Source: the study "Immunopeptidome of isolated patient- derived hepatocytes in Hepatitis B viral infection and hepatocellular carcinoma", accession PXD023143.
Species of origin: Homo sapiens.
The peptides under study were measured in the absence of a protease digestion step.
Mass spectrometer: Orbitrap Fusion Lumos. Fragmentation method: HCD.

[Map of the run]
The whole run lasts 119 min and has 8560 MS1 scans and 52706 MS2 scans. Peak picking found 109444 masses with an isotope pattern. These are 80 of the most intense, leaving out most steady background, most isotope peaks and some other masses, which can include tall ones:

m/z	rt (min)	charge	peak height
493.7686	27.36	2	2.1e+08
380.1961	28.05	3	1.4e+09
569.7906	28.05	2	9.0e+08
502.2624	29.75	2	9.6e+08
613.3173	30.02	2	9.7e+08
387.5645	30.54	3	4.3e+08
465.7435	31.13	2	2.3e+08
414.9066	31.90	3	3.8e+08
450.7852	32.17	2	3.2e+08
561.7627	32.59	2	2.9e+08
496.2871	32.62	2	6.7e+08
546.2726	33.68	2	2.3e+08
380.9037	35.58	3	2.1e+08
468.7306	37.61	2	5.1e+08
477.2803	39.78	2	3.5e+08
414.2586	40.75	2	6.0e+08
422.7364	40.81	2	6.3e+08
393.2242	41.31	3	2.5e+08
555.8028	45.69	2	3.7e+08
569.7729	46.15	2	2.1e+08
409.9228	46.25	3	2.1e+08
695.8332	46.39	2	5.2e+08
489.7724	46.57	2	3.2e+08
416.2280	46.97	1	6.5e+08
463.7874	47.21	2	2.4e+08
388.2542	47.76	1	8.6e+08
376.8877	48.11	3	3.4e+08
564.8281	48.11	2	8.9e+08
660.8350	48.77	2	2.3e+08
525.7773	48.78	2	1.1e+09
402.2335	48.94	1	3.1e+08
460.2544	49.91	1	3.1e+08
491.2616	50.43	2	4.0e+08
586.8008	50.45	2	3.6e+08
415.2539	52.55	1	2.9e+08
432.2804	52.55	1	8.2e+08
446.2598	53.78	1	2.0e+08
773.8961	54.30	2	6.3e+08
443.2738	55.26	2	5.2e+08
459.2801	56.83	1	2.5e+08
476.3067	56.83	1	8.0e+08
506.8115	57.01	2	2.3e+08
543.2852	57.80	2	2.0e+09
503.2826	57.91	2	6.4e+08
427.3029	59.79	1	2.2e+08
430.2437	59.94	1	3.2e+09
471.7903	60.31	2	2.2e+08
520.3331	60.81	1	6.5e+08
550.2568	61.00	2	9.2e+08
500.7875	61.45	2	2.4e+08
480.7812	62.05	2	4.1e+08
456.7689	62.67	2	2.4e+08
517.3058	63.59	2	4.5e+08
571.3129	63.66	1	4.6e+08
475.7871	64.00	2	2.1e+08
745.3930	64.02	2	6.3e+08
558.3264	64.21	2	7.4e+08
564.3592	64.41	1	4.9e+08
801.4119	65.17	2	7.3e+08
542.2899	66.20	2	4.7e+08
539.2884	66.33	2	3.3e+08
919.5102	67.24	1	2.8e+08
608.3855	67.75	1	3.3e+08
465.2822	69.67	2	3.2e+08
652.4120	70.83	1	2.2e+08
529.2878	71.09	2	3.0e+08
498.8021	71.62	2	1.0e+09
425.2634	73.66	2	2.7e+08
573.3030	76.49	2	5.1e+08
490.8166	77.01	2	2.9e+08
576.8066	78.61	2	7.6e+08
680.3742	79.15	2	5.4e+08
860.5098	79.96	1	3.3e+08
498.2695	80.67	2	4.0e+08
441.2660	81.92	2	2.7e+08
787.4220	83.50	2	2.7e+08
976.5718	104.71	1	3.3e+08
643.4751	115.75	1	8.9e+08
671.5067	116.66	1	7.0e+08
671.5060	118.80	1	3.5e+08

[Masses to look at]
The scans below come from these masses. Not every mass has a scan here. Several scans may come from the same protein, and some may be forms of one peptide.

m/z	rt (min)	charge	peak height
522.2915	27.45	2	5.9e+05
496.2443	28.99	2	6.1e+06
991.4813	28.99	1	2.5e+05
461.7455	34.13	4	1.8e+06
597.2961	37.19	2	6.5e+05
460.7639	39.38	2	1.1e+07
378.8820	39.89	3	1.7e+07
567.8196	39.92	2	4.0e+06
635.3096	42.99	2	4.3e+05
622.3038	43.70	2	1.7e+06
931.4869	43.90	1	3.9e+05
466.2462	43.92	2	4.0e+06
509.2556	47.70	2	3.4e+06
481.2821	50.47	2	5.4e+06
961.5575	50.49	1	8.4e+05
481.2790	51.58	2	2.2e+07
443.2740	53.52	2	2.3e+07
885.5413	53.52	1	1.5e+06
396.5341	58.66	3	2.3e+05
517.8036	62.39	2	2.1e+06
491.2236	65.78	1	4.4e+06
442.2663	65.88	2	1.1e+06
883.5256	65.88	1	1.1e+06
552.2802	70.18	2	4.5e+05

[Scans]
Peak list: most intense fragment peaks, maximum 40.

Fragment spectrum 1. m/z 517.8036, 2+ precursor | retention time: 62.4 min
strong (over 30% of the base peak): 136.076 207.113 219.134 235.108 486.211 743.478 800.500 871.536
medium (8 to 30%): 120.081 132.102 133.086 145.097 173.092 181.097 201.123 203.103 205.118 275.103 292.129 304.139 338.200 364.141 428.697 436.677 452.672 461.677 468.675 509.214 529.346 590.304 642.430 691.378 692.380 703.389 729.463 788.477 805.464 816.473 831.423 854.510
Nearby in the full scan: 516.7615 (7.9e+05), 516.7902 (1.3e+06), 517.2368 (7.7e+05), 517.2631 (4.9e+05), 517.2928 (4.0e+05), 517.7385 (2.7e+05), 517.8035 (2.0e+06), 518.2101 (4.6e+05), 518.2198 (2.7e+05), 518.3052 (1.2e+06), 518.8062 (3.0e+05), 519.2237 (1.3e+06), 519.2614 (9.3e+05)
Ranking:
* YAAQRIISL, 0.99
Labelled peaks:
mz,ion
136.076,immonium Y
800.500,y7
871.536,y8
207.113,a2
219.134,y2
235.108,b2
816.473,b7
201.123,y2-H2O
703.389,b6
132.102,y1
854.510,y8-NH3
729.463,y6
788.477,a7
590.304,b5

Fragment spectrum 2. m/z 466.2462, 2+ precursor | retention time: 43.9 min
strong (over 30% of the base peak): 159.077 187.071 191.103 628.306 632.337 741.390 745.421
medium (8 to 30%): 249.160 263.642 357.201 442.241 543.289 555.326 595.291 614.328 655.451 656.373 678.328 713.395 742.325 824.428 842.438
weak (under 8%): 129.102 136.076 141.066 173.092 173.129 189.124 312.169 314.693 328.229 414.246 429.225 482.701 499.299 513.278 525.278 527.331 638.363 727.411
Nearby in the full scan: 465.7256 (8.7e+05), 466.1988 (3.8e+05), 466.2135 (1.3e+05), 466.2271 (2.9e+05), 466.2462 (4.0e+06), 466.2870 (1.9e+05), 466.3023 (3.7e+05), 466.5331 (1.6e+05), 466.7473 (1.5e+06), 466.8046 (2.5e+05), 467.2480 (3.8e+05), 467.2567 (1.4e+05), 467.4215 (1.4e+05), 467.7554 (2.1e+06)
Ranking:
* DALGRDITA, 0.99
Labelled peaks:
mz,ion
632.337,y6
745.421,y7
159.077,a2
628.306,b6
741.390,b7
187.071,b2
191.103,y2
713.395,a7
842.438,b8
442.241,int. LGRD
614.328,y6-H2O
824.428,b8-H2O
173.092,y2-H2O
513.278,b5
727.411,y7-H2O

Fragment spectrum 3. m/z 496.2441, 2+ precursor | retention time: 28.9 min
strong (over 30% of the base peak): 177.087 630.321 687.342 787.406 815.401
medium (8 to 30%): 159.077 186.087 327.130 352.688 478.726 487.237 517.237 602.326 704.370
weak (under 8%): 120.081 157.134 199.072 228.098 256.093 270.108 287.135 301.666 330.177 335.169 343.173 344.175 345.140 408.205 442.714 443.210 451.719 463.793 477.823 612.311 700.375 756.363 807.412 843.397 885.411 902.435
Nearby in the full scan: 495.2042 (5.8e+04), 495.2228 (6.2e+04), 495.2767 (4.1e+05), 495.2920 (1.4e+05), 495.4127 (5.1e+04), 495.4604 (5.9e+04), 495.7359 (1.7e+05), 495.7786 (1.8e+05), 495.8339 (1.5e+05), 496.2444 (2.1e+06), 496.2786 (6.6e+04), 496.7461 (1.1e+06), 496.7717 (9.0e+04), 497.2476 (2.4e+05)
Ranking:
* DARSSLGQSA, 0.99
Labelled peaks:
mz,ion
815.401,b8
630.321,b6
687.342,b7
177.087,y2
787.406,y8-H2O
602.326,a6
517.237,b5
186.087,int. GQ
159.077,a2
487.237,parent-H2O++
442.714,b9-H2O++
451.719,b9++
345.140,y4-NH3
443.210,b9-NH3++
344.175,b7++
612.311,b6-H2O
287.135,y3-H2O
343.173,b3
902.435,b9
885.411,b9-NH3
335.169,b7-H2O++
408.205,b8++

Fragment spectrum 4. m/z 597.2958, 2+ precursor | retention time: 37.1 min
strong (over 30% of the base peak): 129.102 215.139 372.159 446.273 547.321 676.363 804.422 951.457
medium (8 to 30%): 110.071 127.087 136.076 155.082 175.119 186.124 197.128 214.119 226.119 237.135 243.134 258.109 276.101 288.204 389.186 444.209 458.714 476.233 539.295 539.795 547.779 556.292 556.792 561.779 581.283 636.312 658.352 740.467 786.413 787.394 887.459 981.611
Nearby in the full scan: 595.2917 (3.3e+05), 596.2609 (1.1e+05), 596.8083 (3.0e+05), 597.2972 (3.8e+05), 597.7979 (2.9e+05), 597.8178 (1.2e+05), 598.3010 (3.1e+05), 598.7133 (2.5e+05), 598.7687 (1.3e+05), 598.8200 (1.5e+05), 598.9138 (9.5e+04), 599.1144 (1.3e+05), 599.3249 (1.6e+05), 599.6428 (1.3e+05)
Ranking:
* EIM(+15.99)QETGTRI, 0.99
Labelled peaks:
mz,ion
804.422,y7
676.363,y6
547.321,y5
372.159,b3-H2O
215.139,a2
446.273,y4
951.457,y8
476.233,y8++
887.459,y8-CH4SO
787.394,y7-NH3
276.101,int. M(+15.99)Q
786.413,y7-H2O
258.109,int. QE
658.352,y6-H2O
389.186,int. IM(+15.99)Q
288.204,y2
243.134,b2

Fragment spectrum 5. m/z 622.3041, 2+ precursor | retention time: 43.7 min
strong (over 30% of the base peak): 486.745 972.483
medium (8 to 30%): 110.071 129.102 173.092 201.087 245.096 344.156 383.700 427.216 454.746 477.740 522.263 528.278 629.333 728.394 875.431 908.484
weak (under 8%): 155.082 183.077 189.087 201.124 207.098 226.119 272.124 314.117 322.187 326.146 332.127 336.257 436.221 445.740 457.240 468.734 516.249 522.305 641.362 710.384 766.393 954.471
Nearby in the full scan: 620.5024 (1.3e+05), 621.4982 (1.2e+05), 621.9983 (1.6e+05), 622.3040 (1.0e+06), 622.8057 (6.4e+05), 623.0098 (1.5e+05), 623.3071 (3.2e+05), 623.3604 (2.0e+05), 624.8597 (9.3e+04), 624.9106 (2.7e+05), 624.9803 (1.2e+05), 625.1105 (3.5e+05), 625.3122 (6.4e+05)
Ranking:
* EAAPM(+15.99)SLAIHST, 0.99
Labelled peaks:
mz,ion
486.745,y9++
972.483,y9
477.740,y9-H2O++
728.394,y7
201.087,b2
344.156,y3
245.096,int. PM(+15.99)
629.333,int. PM(+15.99)SLAI
908.484,y9-CH4SO
454.746,y9-CH4SO++
110.071,immonium H
875.431,y8
528.278,y5
522.263,y10++
173.092,a2
516.249,int. PM(+15.99)SLA
183.077,b2-H2O
201.124,int. SL
272.124,b3
641.362,y6
710.384,y7-H2O
207.098,y2
457.240,y4
326.146,y3-H2O
332.127,int. PM(+15.99)S
954.471,y9-H2O
322.187,int. AIH
189.087,y2-H2O
314.117,int. PM(+15.99)S-H2O

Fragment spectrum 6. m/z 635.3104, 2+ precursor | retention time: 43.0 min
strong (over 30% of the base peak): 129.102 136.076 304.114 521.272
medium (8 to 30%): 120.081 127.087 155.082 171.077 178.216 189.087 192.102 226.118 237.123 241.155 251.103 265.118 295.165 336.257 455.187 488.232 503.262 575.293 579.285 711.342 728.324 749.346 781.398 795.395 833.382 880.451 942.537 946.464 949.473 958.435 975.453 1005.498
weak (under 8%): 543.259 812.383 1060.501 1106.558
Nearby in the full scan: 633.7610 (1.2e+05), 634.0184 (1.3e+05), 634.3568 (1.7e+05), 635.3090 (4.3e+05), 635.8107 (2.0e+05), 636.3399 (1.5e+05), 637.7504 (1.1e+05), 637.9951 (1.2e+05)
Ranking:
* YTKQPQNDYL, 0.90
Labelled peaks:
mz,ion
136.076,immonium Y
521.272,b4
237.123,a2
975.453,b8
749.346,y6
455.187,int. PQND
1005.498,y8
295.165,y2
226.118,int. QP
265.118,b2
488.232,b8++
958.435,b8-NH3
1106.558,y9

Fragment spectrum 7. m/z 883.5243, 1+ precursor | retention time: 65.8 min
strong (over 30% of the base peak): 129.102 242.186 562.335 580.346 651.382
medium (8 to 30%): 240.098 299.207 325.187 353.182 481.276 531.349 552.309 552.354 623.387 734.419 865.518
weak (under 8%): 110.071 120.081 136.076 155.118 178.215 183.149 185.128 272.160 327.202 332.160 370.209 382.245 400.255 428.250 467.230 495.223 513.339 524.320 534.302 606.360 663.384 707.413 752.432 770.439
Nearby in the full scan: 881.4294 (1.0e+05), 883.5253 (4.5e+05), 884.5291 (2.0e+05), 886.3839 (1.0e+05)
Ranking:
* (-17.03)-QQIKVATL, 0.99
Labelled peaks:
mz,ion
580.346,b5
562.335,b5-H2O
651.382,b6
242.186,int. IK
552.354,a5
353.182,b3
531.349,y5
325.187,a3
240.098,b2
734.419,b7-H2O
623.387,a6
481.276,b4
865.518,parent-H2O
299.207,int. KVA
513.339,y5-H2O
752.432,b7
400.255,int. KVAT
272.160,int. VAT

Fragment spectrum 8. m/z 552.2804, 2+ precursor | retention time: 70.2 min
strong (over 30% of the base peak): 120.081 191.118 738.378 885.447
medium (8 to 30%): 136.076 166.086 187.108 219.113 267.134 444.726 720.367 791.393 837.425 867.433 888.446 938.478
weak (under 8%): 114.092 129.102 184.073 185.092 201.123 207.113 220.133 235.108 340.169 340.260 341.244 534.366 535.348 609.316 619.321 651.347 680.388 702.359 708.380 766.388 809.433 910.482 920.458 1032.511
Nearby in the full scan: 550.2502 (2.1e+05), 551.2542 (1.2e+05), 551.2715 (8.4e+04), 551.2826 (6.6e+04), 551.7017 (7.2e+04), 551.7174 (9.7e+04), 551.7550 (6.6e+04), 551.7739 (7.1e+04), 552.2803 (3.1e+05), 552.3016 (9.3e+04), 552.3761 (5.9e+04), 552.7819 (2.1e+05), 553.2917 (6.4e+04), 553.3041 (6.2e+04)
Ranking:
* AFFSRVETF, 0.99
Labelled peaks:
mz,ion
885.447,y7
120.081,immonium F
191.118,a2
738.378,y6
837.425,b7
166.086,y1
219.113,b2
267.134,y2
720.367,y6-H2O
867.433,y7-H2O
938.478,b8
809.433,a7
920.458,b8-H2O
609.316,b5
680.388,a6
910.482,a8
1032.511,y8
708.380,b6
651.347,y5
207.113,int. FS-CO
235.108,int. FS

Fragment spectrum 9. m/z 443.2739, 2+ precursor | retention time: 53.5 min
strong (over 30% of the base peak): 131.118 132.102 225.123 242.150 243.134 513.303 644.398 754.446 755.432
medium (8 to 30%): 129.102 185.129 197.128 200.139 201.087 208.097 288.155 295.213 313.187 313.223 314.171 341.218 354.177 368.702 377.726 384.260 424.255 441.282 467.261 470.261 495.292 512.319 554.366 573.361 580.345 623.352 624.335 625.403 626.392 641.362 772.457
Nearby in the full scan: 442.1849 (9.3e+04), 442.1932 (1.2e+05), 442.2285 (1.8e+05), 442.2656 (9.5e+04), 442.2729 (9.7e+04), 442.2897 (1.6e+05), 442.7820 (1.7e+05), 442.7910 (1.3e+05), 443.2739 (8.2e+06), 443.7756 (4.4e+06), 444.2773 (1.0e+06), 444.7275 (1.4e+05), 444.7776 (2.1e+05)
Ranking:
* LQAKLAEI, 0.99
Labelled peaks:
mz,ion
644.398,y6
755.432,y7-NH3
242.150,b2
132.102,y1
754.446,b7
243.134,y2-H2O
225.123,b2-NH3
772.457,y7
424.255,b4-NH3
200.139,int. AK
313.223,int. AKL
573.361,y5
377.726,b7++
384.260,int. AKLA
314.171,y3-H2O
441.282,b4
625.403,b6
313.187,b3
626.392,y6-H2O
554.366,b5
185.129,int. LA
201.087,int. AE

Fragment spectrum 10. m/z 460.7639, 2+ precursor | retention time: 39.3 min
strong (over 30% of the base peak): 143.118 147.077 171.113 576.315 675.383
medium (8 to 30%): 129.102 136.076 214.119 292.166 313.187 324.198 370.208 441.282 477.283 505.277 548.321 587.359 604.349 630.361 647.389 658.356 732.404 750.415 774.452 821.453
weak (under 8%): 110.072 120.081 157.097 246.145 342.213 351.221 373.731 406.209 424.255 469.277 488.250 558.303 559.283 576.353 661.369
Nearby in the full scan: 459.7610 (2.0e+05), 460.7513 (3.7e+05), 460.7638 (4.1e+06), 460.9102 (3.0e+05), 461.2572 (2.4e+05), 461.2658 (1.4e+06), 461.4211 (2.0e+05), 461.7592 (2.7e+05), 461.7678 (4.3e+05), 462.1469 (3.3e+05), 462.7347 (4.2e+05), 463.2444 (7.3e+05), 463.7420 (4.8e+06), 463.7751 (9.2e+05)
Ranking:
* VAYKNVVGA, 0.99
Labelled peaks:
mz,ion
675.383,b6
147.077,y2
143.118,a2
576.315,b5
171.113,b2
750.415,y7
505.277,int. YKNV
129.102,int. VG-CO
647.389,a6
136.076,immonium Y
821.453,y8
313.187,int. NVV
441.282,int. KNVV
658.356,b6-NH3
292.166,int. YK
774.452,b7
214.119,int. NV
370.208,int. NVVG
548.321,a5
246.145,y3
342.213,int. KNV
406.209,int. YKN
559.283,b5-NH3
558.303,b5-H2O
157.097,int. VG

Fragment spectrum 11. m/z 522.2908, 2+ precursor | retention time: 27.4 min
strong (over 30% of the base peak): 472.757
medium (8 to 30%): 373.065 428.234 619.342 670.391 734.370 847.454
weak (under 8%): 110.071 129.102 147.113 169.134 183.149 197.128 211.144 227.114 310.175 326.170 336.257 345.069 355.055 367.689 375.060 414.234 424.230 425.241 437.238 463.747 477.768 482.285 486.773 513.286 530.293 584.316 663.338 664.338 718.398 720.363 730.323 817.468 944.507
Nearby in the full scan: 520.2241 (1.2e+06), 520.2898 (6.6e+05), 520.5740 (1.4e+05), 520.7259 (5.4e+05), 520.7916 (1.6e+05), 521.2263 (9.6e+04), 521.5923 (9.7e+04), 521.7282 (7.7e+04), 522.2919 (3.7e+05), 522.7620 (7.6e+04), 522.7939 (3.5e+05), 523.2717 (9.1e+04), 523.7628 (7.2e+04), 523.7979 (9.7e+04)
Ranking:
* VPLDHRVHA, 0.99
Labelled peaks:
mz,ion
472.757,y8++
619.342,y5
847.454,y7
734.370,y6
944.507,y8
513.286,parent-H2O++
477.768,b8++
169.134,a2
197.128,b2
463.747,y8-H2O++
425.241,b4
424.230,y7++
326.170,int. PLD
310.175,y5++
183.149,int. PL-CO
718.398,b6
227.114,y2
110.071,immonium H
367.689,y6++
211.144,int. PL
482.285,y4
817.468,b7
530.293,int. HRVH

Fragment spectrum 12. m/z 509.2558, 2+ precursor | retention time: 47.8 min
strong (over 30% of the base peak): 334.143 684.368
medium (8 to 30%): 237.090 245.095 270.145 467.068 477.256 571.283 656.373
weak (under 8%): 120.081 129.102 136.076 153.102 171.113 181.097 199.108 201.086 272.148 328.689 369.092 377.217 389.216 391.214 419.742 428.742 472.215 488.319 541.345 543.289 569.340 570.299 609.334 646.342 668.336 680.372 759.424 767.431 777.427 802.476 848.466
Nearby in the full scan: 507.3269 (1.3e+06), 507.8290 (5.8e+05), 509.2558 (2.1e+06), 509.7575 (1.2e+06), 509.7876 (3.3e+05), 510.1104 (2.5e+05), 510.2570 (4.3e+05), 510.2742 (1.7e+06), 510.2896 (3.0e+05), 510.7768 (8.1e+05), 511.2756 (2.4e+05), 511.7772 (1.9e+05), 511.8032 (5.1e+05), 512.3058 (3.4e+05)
Ranking:
* DAREVIPM(+15.99)A, 0.99
Labelled peaks:
mz,ion
684.368,b6
334.143,y3
571.283,b5
656.373,a6
245.095,int. PM(+15.99)
477.256,parent-CH4SO++
270.145,y3-CH4SO
237.090,y2
391.214,b7++
543.289,a5
472.215,b4

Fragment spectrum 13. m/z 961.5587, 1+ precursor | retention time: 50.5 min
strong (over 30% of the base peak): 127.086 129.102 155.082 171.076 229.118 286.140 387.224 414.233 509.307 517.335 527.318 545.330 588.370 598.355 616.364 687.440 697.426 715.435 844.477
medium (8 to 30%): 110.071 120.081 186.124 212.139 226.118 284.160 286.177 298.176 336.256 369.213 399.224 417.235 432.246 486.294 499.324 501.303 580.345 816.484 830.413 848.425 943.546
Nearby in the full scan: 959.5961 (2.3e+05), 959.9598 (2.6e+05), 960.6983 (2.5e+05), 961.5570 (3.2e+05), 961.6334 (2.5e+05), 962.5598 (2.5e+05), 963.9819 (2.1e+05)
Ranking:
* KTTTIAVEV, 0.99
Labelled peaks:
mz,ion
715.435,b7
616.364,b6
545.330,b5
527.318,b5-H2O
517.335,a5
697.426,b7-H2O
687.440,a7
598.355,b6-H2O
588.370,a6
844.477,b8
414.233,b4-H2O
387.224,int. TTIA
229.118,y2-H2O
943.546,parent-H2O
286.177,int. TIA
417.235,y4
399.224,y4-H2O
432.246,b4
816.484,a8

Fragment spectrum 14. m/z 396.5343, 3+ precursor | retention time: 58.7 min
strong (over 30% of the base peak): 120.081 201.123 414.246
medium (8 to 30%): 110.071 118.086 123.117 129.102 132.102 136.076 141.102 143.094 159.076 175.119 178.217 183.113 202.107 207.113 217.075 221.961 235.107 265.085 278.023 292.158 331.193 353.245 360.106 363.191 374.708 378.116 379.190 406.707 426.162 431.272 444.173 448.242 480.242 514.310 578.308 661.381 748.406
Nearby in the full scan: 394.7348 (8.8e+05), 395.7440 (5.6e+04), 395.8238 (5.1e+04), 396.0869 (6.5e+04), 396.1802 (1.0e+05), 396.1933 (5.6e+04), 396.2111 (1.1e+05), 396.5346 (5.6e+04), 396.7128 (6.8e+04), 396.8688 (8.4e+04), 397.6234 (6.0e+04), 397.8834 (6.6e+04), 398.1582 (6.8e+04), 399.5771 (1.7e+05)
Ranking:
* DLFSFM(+15.99)QKR, 0.99
Labelled peaks:
mz,ion
201.123,a2
120.081,immonium F
414.246,y3-NH3
207.113,int. FS-CO
514.310,y4-CH4SO
374.708,y6-CH4SO++
175.119,y1
406.707,y6++
578.308,y4
431.272,y3
661.381,y5-CH4SO
748.406,y6-CH4SO
363.191,y5++
448.242,y7-CH4SO++
331.193,y5-CH4SO++
235.107,int. FS
480.242,y7++

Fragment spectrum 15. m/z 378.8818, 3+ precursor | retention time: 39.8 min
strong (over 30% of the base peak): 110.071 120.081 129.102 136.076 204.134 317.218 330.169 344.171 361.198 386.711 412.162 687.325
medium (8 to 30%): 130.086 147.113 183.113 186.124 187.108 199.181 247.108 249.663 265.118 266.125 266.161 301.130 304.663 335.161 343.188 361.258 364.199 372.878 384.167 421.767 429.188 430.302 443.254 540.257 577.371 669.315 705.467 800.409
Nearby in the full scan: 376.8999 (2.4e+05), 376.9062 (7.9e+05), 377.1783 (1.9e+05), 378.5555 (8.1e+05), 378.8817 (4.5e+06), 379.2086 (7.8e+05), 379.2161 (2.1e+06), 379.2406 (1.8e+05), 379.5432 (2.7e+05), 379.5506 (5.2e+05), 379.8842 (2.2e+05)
Ranking:
* EYHKFLIGK, 0.99
Labelled peaks:
mz,ion
204.134,y2
129.102,y1-H2O
110.071,immonium H
317.218,y3
120.081,immonium F
412.162,b3-H2O
687.325,b5-H2O
136.076,immonium Y
147.113,y1
540.257,b4-H2O
130.086,y1-NH3
186.124,y2-H2O
265.118,a2
266.161,int. HK
372.878,parent-H2O+++
577.371,y5
421.767,y7++
800.409,b6-H2O
430.302,y4
187.108,y2-NH3
301.130,int. YH
705.467,y6

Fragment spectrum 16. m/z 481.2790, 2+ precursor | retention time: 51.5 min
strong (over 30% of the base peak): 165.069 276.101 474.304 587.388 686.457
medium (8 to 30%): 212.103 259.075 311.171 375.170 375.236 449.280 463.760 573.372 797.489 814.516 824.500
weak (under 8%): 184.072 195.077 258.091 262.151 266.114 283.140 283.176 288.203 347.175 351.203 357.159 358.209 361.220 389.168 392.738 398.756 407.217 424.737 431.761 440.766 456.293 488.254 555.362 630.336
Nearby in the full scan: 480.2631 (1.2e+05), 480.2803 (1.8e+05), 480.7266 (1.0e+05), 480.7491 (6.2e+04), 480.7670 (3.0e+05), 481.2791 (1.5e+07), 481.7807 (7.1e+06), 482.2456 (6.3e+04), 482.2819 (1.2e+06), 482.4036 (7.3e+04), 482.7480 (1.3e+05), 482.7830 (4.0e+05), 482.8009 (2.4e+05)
Ranking:
* M(+15.99)QVLVSRI, 0.99
Labelled peaks:
mz,ion
587.388,y5
686.457,y6
474.304,y4
276.101,b2
375.170,b3
375.236,y3
449.280,parent-CH4SO++
797.489,y7-NH3
814.516,y7
259.075,b2-NH3
311.171,b3-CH4SO
212.103,b2-CH4SO
407.217,b7-NH3++
488.254,b4
347.175,a3
258.091,b2-H2O
456.293,y4-H2O
358.209,y3-NH3
288.203,y2
357.159,b3-H2O
398.756,y7-H2O++

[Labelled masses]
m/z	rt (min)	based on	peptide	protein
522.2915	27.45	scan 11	VPLDHRVHA	HDLBP
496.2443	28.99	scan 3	DARSSLGQSA	SF3B2
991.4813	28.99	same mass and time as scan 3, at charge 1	DARSSLGQSA	SF3B2
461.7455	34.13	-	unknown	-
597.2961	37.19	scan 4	EIM(+15.99)QETGTRI	HDLBP
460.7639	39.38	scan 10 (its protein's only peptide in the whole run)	VAYKNVVGA	YWHAH (or a close relative) (rests on one peptide)
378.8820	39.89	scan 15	EYHKFLIGK	HDLBP
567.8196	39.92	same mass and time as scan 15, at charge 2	EYHKFLIGK	HDLBP
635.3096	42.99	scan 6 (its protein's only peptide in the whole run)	YTKQPQNDYL	DHX33 (rests on one peptide)
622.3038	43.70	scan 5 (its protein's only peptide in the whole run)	EAAPM(+15.99)SLAIHST	MIDN (rests on one peptide)
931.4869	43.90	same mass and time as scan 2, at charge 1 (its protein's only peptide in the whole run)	DALGRDITA	WDTC1 (rests on one peptide)
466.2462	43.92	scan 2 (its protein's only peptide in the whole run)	DALGRDITA	WDTC1 (rests on one peptide)
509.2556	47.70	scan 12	DAREVIPM(+15.99)A	BCL2L1
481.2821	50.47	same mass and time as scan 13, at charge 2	KTTTIAVEV	HDLBP
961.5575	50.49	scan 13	KTTTIAVEV	HDLBP
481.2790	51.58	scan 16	M(+15.99)QVLVSRI	BCL2L1
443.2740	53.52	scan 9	LQAKLAEI	SF3B2
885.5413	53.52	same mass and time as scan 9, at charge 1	LQAKLAEI	SF3B2
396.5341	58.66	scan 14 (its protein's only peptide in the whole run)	DLFSFM(+15.99)QKR	ARID3A (or a close relative) (rests on one peptide)
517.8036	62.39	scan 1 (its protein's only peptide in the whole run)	YAAQRIISL	DYM (rests on one peptide)
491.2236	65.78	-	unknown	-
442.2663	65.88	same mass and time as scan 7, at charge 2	(-17.03)-QQIKVATL	HDLBP
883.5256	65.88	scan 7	(-17.03)-QQIKVATL	HDLBP
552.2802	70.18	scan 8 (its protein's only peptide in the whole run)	AFFSRVETF	ZC3HC1 (rests on one peptide)

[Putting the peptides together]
- Scans 3 and 9: 2 peptides of Splicing factor 3B subunit 2 (SF3B2, Q13435). These scans cover residues 32-39 and 299-308 of its 895 residues.
- Scans 4, 7, 11, 13 and 15: 5 peptides of Vigilin (HDLBP, Q00341). These scans cover residues 22-29, 247-256, 294-302, 737-745 and 1132-1140 of its 1268 residues.
- Scans 12 and 16: 2 peptides of Bcl-2-like protein 1 (BCL2L1, Q07817). These scans cover residues 76-84 and 159-166 of its 233 residues.